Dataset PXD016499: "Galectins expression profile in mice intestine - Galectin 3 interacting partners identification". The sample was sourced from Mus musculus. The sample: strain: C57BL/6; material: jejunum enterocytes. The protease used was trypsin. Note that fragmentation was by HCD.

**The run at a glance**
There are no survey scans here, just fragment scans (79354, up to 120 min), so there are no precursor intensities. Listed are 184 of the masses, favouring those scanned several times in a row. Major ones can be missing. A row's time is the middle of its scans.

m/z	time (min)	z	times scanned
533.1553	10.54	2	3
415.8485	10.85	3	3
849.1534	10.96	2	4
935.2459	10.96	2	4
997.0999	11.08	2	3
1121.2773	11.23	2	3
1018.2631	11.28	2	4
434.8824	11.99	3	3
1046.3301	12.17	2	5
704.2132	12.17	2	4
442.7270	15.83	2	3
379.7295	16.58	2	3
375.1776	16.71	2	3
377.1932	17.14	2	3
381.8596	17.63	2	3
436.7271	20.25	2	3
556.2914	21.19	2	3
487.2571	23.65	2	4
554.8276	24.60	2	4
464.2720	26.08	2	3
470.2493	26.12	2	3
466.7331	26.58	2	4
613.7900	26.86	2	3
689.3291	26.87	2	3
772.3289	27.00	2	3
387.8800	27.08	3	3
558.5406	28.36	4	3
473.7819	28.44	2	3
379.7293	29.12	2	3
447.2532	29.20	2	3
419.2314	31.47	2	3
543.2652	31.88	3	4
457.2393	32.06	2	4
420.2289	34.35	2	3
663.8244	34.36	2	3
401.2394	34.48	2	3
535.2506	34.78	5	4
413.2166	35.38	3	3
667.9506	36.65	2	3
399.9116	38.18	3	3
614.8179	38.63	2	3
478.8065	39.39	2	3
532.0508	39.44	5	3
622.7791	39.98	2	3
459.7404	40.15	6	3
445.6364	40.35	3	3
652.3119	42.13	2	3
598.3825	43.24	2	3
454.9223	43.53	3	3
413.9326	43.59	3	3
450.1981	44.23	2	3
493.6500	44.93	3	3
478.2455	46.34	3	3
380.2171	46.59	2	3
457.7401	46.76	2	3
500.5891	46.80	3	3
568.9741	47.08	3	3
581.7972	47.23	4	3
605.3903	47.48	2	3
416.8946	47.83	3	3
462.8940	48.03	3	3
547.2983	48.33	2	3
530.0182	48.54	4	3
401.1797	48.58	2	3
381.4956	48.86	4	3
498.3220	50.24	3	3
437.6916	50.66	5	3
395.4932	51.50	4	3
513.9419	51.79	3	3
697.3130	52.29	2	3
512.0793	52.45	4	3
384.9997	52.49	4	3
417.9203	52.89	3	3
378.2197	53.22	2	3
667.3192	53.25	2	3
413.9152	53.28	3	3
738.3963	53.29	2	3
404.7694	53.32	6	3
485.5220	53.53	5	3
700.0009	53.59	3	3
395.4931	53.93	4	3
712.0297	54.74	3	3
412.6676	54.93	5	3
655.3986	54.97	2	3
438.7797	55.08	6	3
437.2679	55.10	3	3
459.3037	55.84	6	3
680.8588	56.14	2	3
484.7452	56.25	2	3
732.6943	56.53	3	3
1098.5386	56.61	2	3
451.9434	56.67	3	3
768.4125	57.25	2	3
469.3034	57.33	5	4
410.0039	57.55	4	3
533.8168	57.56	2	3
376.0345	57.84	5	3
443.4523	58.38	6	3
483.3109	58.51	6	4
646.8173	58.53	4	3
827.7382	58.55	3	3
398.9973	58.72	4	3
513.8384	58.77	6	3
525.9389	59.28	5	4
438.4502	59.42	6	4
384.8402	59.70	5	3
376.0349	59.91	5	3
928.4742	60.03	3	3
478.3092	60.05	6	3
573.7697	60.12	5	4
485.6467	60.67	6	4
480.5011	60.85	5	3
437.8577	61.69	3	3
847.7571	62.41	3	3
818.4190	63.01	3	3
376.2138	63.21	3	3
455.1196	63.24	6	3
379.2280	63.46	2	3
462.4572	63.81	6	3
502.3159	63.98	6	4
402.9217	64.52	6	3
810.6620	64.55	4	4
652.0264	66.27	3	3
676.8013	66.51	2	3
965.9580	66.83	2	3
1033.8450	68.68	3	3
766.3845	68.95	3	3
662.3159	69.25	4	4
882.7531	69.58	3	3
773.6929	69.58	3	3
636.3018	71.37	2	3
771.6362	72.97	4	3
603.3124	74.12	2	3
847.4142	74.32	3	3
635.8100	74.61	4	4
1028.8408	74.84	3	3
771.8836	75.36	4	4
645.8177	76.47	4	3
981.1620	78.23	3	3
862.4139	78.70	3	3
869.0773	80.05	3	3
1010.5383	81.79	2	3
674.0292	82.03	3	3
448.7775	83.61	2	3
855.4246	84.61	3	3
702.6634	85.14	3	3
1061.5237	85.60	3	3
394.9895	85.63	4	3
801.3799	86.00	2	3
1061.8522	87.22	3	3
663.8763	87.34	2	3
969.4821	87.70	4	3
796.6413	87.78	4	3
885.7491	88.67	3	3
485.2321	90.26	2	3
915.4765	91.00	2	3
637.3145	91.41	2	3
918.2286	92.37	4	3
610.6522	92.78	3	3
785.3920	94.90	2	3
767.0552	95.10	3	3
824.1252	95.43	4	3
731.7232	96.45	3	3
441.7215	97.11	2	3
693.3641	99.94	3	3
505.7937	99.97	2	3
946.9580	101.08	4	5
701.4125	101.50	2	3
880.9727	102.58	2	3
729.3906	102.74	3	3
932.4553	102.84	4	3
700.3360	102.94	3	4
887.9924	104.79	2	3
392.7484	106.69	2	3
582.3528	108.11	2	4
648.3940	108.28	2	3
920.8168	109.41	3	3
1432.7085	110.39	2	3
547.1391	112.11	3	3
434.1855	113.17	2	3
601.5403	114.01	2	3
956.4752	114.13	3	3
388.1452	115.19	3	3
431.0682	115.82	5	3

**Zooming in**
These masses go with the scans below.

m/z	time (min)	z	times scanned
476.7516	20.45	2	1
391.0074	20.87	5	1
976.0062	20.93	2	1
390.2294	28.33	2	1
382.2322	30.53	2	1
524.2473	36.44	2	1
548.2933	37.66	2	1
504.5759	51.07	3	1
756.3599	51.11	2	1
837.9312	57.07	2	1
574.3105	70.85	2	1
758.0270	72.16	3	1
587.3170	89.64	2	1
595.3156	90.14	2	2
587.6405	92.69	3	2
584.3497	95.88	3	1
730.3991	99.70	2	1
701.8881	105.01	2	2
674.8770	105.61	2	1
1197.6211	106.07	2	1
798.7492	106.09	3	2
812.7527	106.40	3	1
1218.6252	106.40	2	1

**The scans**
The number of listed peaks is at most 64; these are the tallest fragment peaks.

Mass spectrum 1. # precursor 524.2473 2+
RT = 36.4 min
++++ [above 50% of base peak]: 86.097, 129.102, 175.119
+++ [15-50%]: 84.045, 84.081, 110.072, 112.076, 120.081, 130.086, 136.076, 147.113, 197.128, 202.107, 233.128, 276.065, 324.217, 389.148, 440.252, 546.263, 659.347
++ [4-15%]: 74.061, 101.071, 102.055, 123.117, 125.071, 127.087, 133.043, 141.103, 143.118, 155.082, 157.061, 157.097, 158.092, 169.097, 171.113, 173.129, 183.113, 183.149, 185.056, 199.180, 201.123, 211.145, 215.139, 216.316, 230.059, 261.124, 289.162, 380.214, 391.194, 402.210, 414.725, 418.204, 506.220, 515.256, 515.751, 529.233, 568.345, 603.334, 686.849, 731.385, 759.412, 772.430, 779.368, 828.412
Explained peaks: y1 (175.12), y3 (289.16), y4 (418.20), y5 (546.26), y6 (659.35), y7 (772.43), b2 (276.07), b3 (389.15), y1-NH3 (158.09), y5-NH3 (529.23), a1 (133.04), Imm-E-H2O (84.05), Imm-L/I (86.10), Imm-Q (101.07), Imm-E (102.06)
Top candidate: C[+57.0215]DLIQEGGR (secure, 99%)

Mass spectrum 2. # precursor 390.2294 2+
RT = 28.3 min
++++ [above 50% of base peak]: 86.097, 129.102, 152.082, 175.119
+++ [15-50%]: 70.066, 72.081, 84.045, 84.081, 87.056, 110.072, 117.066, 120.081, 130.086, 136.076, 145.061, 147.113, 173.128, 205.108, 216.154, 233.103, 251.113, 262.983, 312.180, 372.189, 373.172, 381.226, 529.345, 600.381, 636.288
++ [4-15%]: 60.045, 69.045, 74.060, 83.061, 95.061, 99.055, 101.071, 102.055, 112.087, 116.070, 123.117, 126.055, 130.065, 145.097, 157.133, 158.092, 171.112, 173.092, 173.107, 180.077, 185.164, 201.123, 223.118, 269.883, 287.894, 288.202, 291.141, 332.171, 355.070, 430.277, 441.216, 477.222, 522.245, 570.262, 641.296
Explained peaks: y1 (175.12), y4 (430.28), y5 (529.35), y6 (600.38), b1 (180.08), b2 (251.11), y1-NH3 (158.09), b2-H2O (233.10), b3-H2O (332.17), a1 (152.08), a2 (223.12), prec-H2O(2+) (381.23), Imm-V (72.08), Imm-H (110.07), Imm-R-NH3 (112.09)
Top candidate: [+42.0106]-HAVVVGR (favoured, 80%) or other (outside chance, 20%)

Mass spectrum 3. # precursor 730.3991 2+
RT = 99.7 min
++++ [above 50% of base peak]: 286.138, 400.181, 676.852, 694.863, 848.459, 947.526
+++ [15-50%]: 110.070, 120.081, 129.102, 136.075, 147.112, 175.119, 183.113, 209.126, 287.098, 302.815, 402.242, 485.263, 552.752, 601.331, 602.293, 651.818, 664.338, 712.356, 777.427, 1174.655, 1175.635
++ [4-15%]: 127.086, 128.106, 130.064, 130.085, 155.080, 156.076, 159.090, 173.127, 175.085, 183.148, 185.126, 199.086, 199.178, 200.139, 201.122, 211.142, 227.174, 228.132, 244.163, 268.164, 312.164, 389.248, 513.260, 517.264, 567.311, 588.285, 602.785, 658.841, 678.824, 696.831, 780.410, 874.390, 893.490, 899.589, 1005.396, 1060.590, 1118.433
Explained peaks: y1 (175.12), y3 (402.24), y4 (517.26), y5 (664.34), y6 (777.43), y7 (848.46), y8 (947.53), y10 (1174.66), b2 (286.14), b3 (400.18), b4 (513.26), Imm-F (120.08)
Top candidate: [+57.0215]-LDNLVAIFDINR (uncertain, 55%) or LD[+57.0215]NLVAIFDINR (outside chance, 20%) or other (outside chance, 25%)
The fragments leave the site open.

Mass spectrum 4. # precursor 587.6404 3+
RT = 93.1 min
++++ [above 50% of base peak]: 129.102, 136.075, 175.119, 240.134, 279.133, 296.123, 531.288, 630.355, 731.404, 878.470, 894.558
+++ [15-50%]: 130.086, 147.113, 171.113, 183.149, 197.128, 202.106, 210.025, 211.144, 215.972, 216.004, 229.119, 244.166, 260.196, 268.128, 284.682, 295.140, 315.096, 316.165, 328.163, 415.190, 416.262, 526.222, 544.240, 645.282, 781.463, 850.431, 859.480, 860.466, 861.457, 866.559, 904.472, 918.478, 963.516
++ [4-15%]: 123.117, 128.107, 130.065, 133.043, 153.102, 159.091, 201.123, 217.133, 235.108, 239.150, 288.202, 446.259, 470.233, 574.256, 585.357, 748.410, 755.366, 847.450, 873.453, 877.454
Explained peaks: y1 (147.11), y4 (446.26), y8 (847.45), y9 (904.47), b6 (645.28), y1-H2O (129.10), y1-NH3 (130.09), y2-NH3 (201.12)
Top candidate: [+42.0106]-ESAPFAVIGSNTVVEAK (outside chance, 35%) or other (favoured, 65%)

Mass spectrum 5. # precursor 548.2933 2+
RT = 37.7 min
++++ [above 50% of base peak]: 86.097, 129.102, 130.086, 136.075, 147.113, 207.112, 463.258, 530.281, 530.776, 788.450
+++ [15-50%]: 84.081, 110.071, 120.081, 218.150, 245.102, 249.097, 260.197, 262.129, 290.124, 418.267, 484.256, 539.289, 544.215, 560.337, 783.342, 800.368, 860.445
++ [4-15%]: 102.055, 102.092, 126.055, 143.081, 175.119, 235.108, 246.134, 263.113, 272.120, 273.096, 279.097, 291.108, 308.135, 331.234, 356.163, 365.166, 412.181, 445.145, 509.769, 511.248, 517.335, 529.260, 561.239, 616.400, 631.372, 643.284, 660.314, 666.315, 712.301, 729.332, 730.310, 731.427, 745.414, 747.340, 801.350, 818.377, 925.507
Explained peaks: y1 (147.11), y2 (260.20), y3 (331.23), y4 (418.27), y5 (517.34), y6 (616.40), y7 (731.43), y8 (788.45), y9 (925.51), y9(2+) (463.26), b2 (308.14), y1-H2O (129.10), y1-NH3 (130.09), b2-H2O (290.12), b2-NH3 (291.11), b5-H2O (561.24), b6-H2O (660.31), b7-H2O (747.34), b8-H2O (818.38), a1 (143.08), prec-H2O(2+) (539.29), Imm-K-NH3 (84.08), Imm-L/I (86.10), Imm-H (110.07)
Top candidate: [+42.0106]-QHGDVVSAIK (favoured, 70%) or other (outside chance, 30%)

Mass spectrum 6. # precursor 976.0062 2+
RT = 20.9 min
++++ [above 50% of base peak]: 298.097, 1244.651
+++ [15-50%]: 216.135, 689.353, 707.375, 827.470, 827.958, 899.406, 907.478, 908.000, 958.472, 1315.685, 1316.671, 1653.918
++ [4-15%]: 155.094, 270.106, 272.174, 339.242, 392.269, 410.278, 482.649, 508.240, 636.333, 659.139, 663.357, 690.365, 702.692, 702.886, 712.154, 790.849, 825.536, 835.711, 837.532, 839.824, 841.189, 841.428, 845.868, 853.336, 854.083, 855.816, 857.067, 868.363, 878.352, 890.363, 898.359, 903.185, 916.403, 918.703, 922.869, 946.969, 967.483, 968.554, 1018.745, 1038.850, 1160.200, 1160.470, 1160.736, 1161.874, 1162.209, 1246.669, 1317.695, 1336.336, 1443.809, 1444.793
Explained peaks: y2 (272.17), y13 (1244.65), y14 (1315.69), y15 (1443.81), y17 (1653.92), y17(2+) (827.47), y18(2+) (907.48), b2 (298.10), b4 (508.24), b5 (636.33), b6 (707.38), b6-H2O (689.35), a2 (270.11), prec-NH3(2+) (967.48), int. PLK (339.24), int. PLKA (410.28)
Top candidate: HC[+57.0215]PLKAPGGPEAGAAHKPR (probable, 90%)

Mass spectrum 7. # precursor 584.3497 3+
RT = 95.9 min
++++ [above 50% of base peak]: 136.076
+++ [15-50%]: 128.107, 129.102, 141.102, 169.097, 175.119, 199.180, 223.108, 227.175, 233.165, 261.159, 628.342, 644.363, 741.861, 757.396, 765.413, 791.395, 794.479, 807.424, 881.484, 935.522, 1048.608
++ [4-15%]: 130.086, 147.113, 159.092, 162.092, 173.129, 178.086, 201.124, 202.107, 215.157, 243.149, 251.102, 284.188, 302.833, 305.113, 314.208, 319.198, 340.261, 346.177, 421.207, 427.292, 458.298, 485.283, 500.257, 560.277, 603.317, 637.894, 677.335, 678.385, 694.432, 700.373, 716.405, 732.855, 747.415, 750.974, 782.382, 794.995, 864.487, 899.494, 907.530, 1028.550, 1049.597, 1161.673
Explained peaks: y1 (147.11), y3 (319.20), y6 (644.36), y7 (807.42), y8 (935.52), y9 (1048.61), y11(2+) (637.89), y12(2+) (694.43), y13(2+) (750.97), b2 (251.10), y1-H2O (129.10), y1-NH3 (130.09), y2-NH3 (201.12), b3-H2O (346.18), a2 (223.11), int. SLL (314.21), int. LLL (340.26), int. SLLL (427.29), Imm-Y (136.08)
Top candidate: YSLLLLLKYPEVTAK (secure, 99%)

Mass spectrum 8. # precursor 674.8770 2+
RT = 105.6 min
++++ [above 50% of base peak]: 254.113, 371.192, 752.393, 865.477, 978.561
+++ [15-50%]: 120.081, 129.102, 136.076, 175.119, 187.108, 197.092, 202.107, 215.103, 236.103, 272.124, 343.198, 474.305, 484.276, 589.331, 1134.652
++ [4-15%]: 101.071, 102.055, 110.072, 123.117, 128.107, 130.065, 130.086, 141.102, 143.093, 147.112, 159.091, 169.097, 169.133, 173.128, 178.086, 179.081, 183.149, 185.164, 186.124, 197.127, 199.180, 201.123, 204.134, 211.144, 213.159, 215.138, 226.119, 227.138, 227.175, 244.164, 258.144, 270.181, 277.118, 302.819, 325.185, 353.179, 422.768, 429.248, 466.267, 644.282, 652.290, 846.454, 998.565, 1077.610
Explained peaks: y1 (175.12), y4 (474.31), y5 (589.33), y6 (752.39), y7 (865.48), y8 (978.56), y10 (1134.65), b2 (215.10), b3 (272.12), b4 (371.19), b5 (484.28), b2-H2O (197.09), b3-H2O (254.11), b4-H2O (353.18), b5-H2O (466.27), a2 (187.11), a4 (343.20), int. VL-CO (185.16), int. LL-CO (199.18), int. VL (213.16), int. LL (227.18), int. TGV (258.14), int. GVL (270.18), Imm-Y (136.08)
Top candidate: [+42.0106]-ATGVLLYDLVSR (favoured, 80%) or other (outside chance, 20%)

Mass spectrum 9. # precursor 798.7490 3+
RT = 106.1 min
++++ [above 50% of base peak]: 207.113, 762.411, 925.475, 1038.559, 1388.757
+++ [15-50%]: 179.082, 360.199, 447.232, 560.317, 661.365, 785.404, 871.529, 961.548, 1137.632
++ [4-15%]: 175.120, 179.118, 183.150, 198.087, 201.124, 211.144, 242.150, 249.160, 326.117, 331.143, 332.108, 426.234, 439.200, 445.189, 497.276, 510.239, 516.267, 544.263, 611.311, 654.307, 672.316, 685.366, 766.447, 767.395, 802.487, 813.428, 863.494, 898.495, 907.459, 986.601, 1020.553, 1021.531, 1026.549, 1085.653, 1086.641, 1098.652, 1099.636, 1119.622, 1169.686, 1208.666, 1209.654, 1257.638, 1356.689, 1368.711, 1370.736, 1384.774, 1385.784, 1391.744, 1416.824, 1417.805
Explained peaks: y1 (175.12), y3 (360.20), y4 (447.23), y5 (560.32), y6 (661.37), y7 (762.41), y8 (925.48), y9 (1038.56), y10 (1137.63), y11 (1208.67), y12 (1368.71), b2 (201.12), b4 (445.19), b5 (544.26), b7 (672.32), b8 (785.40), b9 (898.50), b10 (1026.55), b13 (1356.69), y8-H2O (907.46), y9-H2O (1020.55), y9-NH3 (1021.53), y10-H2O (1119.62), b7-H2O (654.31), b8-H2O (767.40), a5 (516.27), int. IQ (242.15), int. C[+57.0215]AV (331.14), int. SED (332.11)
Top candidate: LSEDVGALIQC[+57.0215]AVLYTTISGQR (secure, 99%)

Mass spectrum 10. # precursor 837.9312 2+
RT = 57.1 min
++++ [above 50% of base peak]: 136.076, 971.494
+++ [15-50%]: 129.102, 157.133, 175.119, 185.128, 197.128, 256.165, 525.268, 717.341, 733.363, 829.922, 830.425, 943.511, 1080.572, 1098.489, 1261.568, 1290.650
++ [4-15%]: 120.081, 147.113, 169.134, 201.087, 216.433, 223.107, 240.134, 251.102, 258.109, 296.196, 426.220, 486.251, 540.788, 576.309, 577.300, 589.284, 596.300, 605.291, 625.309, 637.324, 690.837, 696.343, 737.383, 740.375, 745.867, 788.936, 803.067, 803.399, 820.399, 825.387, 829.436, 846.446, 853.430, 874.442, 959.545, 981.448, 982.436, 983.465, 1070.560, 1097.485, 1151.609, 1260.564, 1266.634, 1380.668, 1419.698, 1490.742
Explained peaks: y1 (147.11), y6 (737.38), y7 (874.44), y8 (971.49), y8(2+) (486.25), y9 (1070.56), y11 (1290.65), y12 (1419.70), y13(2+) (745.87), b2 (185.13), b3 (256.17), b6 (605.29), y1-H2O (129.10), a2 (157.13), a6 (577.30), int. AEG (258.11), int. PHNYL (625.31), int. PHNYLA (696.34), Imm-Y (136.08)
Top candidate: ALAEGYVPHNYLAEK (secure, 99%)

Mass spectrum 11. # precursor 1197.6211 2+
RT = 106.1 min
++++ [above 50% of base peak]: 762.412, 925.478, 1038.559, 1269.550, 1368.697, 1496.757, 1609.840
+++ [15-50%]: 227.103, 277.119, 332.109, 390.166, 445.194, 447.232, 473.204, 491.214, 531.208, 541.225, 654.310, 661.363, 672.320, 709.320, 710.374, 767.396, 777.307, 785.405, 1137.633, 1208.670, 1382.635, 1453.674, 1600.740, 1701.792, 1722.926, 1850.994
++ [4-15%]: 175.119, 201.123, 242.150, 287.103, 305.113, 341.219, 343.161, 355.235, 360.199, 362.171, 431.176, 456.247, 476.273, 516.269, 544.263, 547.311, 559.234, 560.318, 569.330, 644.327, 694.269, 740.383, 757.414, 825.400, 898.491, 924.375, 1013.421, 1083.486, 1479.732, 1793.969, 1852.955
Same neutral mass as scan 9, at another charge and at about the same time. Recurring here: that scan's y5, y6, y7, y8, y9, y10, y11 and y12.
Explained peaks: y1 (175.12), y3 (360.20), y4 (447.23), y5 (560.32), y6 (661.36), y7 (762.41), y8 (925.48), y9 (1038.56), y10 (1137.63), y11 (1208.67), y12 (1368.70), y13 (1496.76), y14 (1609.84), y15 (1722.93), y16 (1793.97), y17 (1850.99), b2 (201.12), b4 (445.19), b5 (544.26), b7 (672.32), b8 (785.41), b9 (898.49), y13-NH3 (1479.73), b7-H2O (654.31), b8-H2O (767.40), a5 (516.27), a7 (644.33), a8 (757.41), int. IQ (242.15), int. SED (332.11), int. VGAL (341.22), int. DVGA (343.16), int. LIQ (355.24), int. SEDV (431.18)
Top candidate: LSEDVGALIQC[+57.0215]AVLYTTISGQR (secure, 99%)

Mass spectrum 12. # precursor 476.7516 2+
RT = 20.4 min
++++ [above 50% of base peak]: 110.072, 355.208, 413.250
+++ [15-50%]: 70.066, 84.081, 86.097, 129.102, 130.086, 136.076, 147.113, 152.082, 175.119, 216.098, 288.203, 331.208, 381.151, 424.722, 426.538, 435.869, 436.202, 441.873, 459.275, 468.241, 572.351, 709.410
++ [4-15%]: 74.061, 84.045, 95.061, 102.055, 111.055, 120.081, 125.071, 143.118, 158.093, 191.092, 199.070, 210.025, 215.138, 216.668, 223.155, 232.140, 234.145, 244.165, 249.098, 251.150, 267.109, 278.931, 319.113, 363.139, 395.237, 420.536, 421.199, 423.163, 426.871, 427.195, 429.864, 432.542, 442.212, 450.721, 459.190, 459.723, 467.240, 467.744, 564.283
Explained peaks: y1 (175.12), y2 (232.14), y3 (331.21), y5 (572.35), y6 (709.41), y6(2+) (355.21), b3 (381.15), y1-NH3 (158.09), b3-H2O (363.14), a2 (216.10), prec-H2O(2+) (467.74), prec-NH3(2+) (468.24), Imm-E-H2O (84.05), Imm-L/I (86.10), Imm-E (102.06), Imm-H (110.07)
Top candidate: NEHIQVGR (secure, 99%)

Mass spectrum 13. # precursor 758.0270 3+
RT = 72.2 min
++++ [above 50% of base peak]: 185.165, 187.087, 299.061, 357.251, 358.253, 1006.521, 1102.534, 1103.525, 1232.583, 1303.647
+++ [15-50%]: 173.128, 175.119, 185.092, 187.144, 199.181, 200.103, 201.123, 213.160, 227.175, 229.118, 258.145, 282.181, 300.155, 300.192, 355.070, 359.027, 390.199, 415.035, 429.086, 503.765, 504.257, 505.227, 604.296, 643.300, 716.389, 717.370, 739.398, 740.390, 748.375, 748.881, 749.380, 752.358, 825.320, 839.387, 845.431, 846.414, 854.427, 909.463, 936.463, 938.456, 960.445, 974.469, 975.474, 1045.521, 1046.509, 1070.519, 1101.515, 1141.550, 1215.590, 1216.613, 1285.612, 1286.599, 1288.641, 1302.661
Explained peaks: nothing assigned
Top candidate: unknown

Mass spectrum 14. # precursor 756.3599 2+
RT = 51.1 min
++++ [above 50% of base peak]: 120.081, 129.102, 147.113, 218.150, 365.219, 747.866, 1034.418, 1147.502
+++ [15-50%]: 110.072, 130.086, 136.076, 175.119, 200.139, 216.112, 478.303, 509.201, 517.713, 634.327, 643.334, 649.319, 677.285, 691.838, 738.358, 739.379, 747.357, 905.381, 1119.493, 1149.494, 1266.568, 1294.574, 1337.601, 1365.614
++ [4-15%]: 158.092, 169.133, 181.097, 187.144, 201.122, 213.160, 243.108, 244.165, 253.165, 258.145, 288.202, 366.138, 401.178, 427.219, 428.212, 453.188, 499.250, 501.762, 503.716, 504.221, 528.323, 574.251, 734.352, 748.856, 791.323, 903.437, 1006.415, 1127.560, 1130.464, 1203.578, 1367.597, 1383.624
Explained peaks: y1 (147.11), y2 (218.15), y3 (365.22), y4 (478.30), y10(2+) (634.33), y11(2+) (691.84), b3 (401.18), b5 (677.29), b7 (905.38), b7(2+) (453.19), b8 (1034.42), b8(2+) (517.71), b9 (1147.50), b9(2+) (574.25), b10 (1294.57), b11 (1365.61), y1-H2O (129.10), y1-NH3 (130.09), y2-H2O (200.14), y2-NH3 (201.12), b8-NH3(2+) (509.20), b9-NH3 (1130.46), a10 (1266.57), prec-H2O(2+) (747.36), Imm-F (120.08), prec-H2O(2+) M+1 (747.87)
Top candidate: EDRFENNELFAK (secure, 99%)

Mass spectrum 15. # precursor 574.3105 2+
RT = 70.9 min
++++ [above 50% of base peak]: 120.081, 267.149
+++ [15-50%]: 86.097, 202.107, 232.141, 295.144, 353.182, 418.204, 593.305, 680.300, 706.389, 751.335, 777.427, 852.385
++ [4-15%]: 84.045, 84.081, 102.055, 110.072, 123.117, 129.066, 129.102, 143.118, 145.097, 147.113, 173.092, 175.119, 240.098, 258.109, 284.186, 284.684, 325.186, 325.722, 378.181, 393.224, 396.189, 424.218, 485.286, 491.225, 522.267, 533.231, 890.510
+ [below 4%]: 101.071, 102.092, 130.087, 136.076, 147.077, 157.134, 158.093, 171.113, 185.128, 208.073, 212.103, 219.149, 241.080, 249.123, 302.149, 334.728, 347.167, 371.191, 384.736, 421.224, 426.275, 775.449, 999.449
Explained peaks: y1 (175.12), y3 (393.22), y4 (522.27), y5 (593.31), y6 (706.39), y7 (777.43), y8 (890.51), b2 (258.11), b3 (371.19), y1-NH3 (158.09), b2-H2O (240.10), b2-NH3 (241.08), b3-H2O (353.18), b4-H2O (424.22), a1 (102.06), int. LA-CO (157.13), int. LA (185.13), Imm-E-H2O (84.05), Imm-L/I (86.10), Imm-Q (101.07), Imm-F (120.08)
Top candidate: EQLAIAEFAR (secure, 99%)

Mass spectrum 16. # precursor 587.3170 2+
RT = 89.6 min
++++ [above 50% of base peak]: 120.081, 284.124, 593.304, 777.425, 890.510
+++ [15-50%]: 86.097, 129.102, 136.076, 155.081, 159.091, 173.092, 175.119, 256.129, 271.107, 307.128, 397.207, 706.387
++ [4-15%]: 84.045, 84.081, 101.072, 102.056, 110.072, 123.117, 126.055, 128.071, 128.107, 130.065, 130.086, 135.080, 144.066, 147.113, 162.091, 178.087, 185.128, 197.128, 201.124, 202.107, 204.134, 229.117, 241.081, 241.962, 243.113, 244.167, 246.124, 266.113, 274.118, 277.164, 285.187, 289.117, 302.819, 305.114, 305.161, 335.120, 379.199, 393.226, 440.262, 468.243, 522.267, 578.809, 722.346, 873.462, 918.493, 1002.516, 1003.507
Compared with scan 15, this peptide measures about 26.01 Da heavier. Shared peaks include that scan's y1, y3, y4, y5, y6, y7 and y8. Moved by the same mass: scan 15's b2 to 284.12, b3 to 397.21.
Explained peaks: y1 (175.12), y3 (393.23), y4 (522.27), y5 (593.30), y6 (706.39), y7 (777.43), y8 (890.51), b2 (284.12), b3 (397.21), b4 (468.24), b2-H2O (266.11), b3-H2O (379.20), a1 (128.07), a2 (256.13), prec-NH3(2+) (578.81), int. LA (185.13), Imm-E-H2O (84.05), Imm-L/I (86.10), Imm-Q (101.07), Imm-E (102.06), Imm-F (120.08)
Top candidate: [+26.0157]-EQLAIAEFAR (probable, 85%) or other (outside chance, 15%)

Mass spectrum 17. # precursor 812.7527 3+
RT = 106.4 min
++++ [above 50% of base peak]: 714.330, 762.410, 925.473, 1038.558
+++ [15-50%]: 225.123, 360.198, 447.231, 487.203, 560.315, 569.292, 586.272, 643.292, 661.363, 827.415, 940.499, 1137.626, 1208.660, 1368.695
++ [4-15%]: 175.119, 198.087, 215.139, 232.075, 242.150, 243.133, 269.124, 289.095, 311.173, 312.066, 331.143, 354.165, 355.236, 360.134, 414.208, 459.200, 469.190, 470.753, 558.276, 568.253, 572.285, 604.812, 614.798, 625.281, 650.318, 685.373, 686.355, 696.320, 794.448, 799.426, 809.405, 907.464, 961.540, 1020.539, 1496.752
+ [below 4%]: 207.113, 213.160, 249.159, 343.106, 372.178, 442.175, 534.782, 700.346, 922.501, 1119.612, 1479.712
Relative to scan 11, this peptide measures about 42.01 Da heavier. The peaks in common include that scan's y6, y7, y8, y9, y10, y11, y12 and y13. Moved by the same mass: that scan's b2 to 243.13, b4 to 487.20, b5 to 586.27, b7 to 714.33, b8 to 827.42.
Explained peaks: y1 (175.12), y3 (360.20), y4 (447.23), y5 (560.32), y6 (661.36), y7 (762.41), y8 (925.47), y9 (1038.56), y10 (1137.63), y11 (1208.66), y12 (1368.70), y13 (1496.75), b2 (243.13), b3 (372.18), b4 (487.20), b5 (586.27), b6 (643.29), b7 (714.33), b8 (827.42), b9 (940.50), y8-H2O (907.46), y9-H2O (1020.54), y10-H2O (1119.61), b2-H2O (225.12), b3-H2O (354.17), b4-H2O (469.19), b6-H2O (625.28), b7-H2O (696.32), b8-H2O (809.41), a2 (215.14), a5 (558.28), int. VL (213.16), int. C[+57.0215]A (232.08), int. IQ (242.15), int. QC[+57.0215] (289.10), int. C[+57.0215]AV (331.14), int. LIQ (355.24), int. QC[+57.0215]A (360.13), int. QC[+57.0215]AV (459.20)
Top candidate: [+42.0106]-LSEDVGALIQC[+57.0215]AVLYTTISGQR (favoured, 80%) or other (outside chance, 20%)

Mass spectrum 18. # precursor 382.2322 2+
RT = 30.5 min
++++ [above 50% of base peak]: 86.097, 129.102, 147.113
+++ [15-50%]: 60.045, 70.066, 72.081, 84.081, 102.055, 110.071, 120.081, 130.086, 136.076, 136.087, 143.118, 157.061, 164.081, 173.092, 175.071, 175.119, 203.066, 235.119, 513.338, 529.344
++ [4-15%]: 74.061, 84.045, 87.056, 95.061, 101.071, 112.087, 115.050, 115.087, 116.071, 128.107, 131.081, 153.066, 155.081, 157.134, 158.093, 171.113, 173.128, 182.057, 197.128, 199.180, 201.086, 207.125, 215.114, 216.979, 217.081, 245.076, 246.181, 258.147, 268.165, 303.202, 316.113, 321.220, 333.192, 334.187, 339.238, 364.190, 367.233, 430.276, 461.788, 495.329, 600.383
Explained peaks: y1 (175.12), y4 (430.28), y5 (529.34), y6 (600.38), b1 (164.08), b2 (235.12), b3 (334.19), y1-NH3 (158.09), y2-NH3 (215.11), a1 (136.09), a2 (207.13), Imm-V (72.08), Imm-H (110.07), Imm-R-NH3 (112.09)
Top candidate: [+26.0157]-HAVVVGR (probable, 85%) or other (outside chance, 15%)

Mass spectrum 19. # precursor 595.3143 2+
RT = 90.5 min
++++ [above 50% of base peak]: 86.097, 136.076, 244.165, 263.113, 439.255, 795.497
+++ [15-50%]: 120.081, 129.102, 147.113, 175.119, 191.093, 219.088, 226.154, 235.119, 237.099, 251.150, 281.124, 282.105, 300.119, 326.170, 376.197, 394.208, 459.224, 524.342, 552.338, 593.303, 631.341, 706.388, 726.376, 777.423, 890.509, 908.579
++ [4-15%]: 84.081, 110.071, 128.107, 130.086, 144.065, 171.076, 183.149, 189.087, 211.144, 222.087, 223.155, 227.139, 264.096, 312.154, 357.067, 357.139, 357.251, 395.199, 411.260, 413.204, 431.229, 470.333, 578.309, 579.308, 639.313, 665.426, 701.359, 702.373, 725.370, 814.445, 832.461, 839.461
Against scan 15, this peptide measures about 42.01 Da heavier. The peaks in common include that scan's y1, y5, y6, y7 and y8. Shifted by that mass: that scan's b2 to 300.12, b3 to 413.20.
Explained peaks: y1 (175.12), y5 (593.30), y6 (706.39), y7 (777.42), y8 (890.51), b2 (300.12), b3 (413.20), y3-NH3 (376.20), b2-H2O (282.11), b5-H2O (579.31), a1 (144.07), Imm-L/I (86.10), Imm-F (120.08)
Top candidate: [+42.0106]-EQLAIAEFAR (favoured, 65%) or other (outside chance, 35%)

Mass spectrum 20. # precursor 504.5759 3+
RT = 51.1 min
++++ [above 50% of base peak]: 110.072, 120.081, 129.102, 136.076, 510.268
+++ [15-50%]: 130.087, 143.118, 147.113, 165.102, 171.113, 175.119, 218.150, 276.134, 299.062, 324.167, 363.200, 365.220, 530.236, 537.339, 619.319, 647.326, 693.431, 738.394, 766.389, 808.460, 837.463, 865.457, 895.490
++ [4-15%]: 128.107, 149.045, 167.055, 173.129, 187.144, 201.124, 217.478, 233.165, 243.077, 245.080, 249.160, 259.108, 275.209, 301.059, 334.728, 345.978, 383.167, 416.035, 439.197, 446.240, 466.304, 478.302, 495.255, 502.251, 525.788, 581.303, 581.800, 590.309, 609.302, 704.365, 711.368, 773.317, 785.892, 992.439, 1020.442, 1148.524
Same neutral mass as scan 14, in a different charge state and at about the same time. Recurring here: scan 14's y1, y2, y3 and y4.
Explained peaks: y1 (147.11), y2 (218.15), y3 (365.22), y4 (478.30), b2 (245.08), y1-H2O (129.10), y1-NH3 (130.09), y2-NH3 (201.12), y6-NH3 (704.37), b3-H2O (383.17), b4-H2O (530.24), b6-H2O (773.32), Imm-F (120.08)
Top candidate: EDRFENNELFAK (probable, 90%)
Probably co-isolated: IRDYAFVHFTSR (3+), giving y1 (175.12), y3 (363.20), y4 (510.27), b5 (619.32), y5 (647.33), b6 (766.39), b7 (865.46)

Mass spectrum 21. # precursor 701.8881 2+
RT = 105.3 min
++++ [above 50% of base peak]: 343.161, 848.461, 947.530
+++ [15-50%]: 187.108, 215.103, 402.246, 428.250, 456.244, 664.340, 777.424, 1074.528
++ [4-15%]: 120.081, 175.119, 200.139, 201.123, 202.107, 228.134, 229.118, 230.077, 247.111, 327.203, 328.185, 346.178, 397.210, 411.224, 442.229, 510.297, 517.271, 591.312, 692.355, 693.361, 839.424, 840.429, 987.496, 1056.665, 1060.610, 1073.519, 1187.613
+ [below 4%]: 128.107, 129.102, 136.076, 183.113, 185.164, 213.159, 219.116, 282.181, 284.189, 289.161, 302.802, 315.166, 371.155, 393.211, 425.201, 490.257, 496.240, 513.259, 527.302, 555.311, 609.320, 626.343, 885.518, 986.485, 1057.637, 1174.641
Explained peaks: y1 (175.12), y2 (289.16), y3 (402.25), y4 (517.27), y5 (664.34), y6 (777.42), y7 (848.46), y8 (947.53), y9 (1060.61), b2 (229.12), b3 (343.16), b4 (456.24), b5 (555.31), b6 (626.34), b6-NH3 (609.32), a2 (201.12), a3 (315.17), a4 (428.25), int. LV-CO (185.16), int. NL-CO (200.14), int. LV (213.16), int. NL (228.13), int. DN (230.08), int. NLV (327.20), int. DNLV (442.23), Imm-F (120.08)
Top candidate: LDNLVAIFDINR (secure, 99%)
Probably co-isolated: DVISFFTTSVER (2+), giving b2 (215.10), b3 (328.19), y5 (591.31), y6 (692.36), y7 (839.42), y9 (1073.52)

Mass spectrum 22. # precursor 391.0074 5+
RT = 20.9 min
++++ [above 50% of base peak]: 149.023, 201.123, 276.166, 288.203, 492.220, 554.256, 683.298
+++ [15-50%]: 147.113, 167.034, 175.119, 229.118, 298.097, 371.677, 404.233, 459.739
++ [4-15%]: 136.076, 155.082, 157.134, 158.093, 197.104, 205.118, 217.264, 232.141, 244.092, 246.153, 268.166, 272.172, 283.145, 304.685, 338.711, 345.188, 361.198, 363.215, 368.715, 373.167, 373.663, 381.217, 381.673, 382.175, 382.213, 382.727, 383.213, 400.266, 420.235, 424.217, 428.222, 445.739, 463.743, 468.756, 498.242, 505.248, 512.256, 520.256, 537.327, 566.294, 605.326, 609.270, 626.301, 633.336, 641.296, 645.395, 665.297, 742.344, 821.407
Explained peaks: y1 (175.12), y2 (272.17), y3 (400.27), y4 (537.33), y5(2+) (304.69), y7(2+) (368.72), y8(2+) (404.23), y9(2+) (468.76), y10(3+) (345.19), y18(3+) (605.33), b2 (298.10), b9(2+) (459.74), y1-NH3 (158.09)
Top candidate: HC[+57.0215]PLKAPGGPEAGAAHKPR (secure, 99%)
Probably co-isolated: DQALTEEHAR (3+), giving b2 (244.09), y3 (383.21), y4 (512.26), y5 (641.30), y6 (742.34)

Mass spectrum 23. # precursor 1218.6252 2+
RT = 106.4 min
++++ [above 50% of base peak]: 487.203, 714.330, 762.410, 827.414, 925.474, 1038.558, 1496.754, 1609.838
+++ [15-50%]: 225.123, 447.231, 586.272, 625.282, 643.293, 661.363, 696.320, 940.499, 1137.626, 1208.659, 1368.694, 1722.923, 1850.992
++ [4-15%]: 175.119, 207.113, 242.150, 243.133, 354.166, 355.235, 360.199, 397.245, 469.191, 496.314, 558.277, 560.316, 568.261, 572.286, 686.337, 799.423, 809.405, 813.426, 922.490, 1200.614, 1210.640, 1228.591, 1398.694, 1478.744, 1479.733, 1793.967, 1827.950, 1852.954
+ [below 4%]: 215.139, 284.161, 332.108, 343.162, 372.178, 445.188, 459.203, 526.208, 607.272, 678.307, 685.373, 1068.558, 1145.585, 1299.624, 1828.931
Against scan 11, the neutral mass is about 42.01 Da heavier. Recurring here: that scan's y10, y11, y12, y13, y14, y15, y16 and y17. Moved by the same mass: scan 11's b2 to 243.13, b4 to 487.20, b5 to 586.27, b7 to 714.33, b8 to 827.41.
Explained peaks: y1 (175.12), y3 (360.20), y4 (447.23), y5 (560.32), y6 (661.36), y7 (762.41), y8 (925.47), y9 (1038.56), y10 (1137.63), y11 (1208.66), y12 (1368.69), y13 (1496.75), y14 (1609.84), y15 (1722.92), y16 (1793.97), y17 (1850.99), b2 (243.13), b3 (372.18), b4 (487.20), b5 (586.27), b6 (643.29), b7 (714.33), b8 (827.41), b9 (940.50), b10 (1068.56), b11 (1228.59), b12 (1299.62), b13 (1398.69), y13-H2O (1478.74), y13-NH3 (1479.73), b2-H2O (225.12), b3-H2O (354.17), b4-H2O (469.19), b5-H2O (568.26), b6-H2O (625.28), b7-H2O (696.32), b8-H2O (809.41), b9-H2O (922.49), a2 (215.14), a5 (558.28), a7 (686.34), a8 (799.42), int. IQ (242.15), int. SED (332.11), int. DVGA (343.16), int. LIQ (355.24), int. QC[+57.0215]AV (459.20)
Top candidate: [+42.0106]-LSEDVGALIQC[+57.0215]AVLYTTISGQR (favoured, 65%) or other (outside chance, 35%)

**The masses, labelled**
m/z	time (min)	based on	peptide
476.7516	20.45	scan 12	NEHIQVGR
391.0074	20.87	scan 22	HC[+57.0215]PLKAPGGPEAGAAHKPR
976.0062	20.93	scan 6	HC[+57.0215]PLKAPGGPEAGAAHKPR
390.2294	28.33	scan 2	[+42.0106]-HAVVVGR (uncertain)
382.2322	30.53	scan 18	[+26.0157]-HAVVVGR
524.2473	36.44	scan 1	C[+57.0215]DLIQEGGR
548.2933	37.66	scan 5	[+42.0106]-QHGDVVSAIK (uncertain)
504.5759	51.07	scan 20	EDRFENNELFAK
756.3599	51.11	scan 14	EDRFENNELFAK
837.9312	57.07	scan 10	ALAEGYVPHNYLAEK
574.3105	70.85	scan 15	EQLAIAEFAR
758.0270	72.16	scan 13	unknown
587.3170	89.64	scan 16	[+26.0157]-EQLAIAEFAR
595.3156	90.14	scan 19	[+42.0106]-EQLAIAEFAR (uncertain)
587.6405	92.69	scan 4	[+42.0106]-ESAPFAVIGSNTVVEAK (only a guess)
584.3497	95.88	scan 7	YSLLLLLKYPEVTAK
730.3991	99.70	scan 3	[+57.0215]-LDNLVAIFDINR (uncertain)
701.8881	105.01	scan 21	LDNLVAIFDINR
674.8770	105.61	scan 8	[+42.0106]-ATGVLLYDLVSR (uncertain)
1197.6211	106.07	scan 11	LSEDVGALIQC[+57.0215]AVLYTTISGQR
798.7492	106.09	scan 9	LSEDVGALIQC[+57.0215]AVLYTTISGQR
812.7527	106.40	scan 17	[+42.0106]-LSEDVGALIQC[+57.0215]AVLYTTISGQR (uncertain)
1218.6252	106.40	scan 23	[+42.0106]-LSEDVGALIQC[+57.0215]AVLYTTISGQR (uncertain)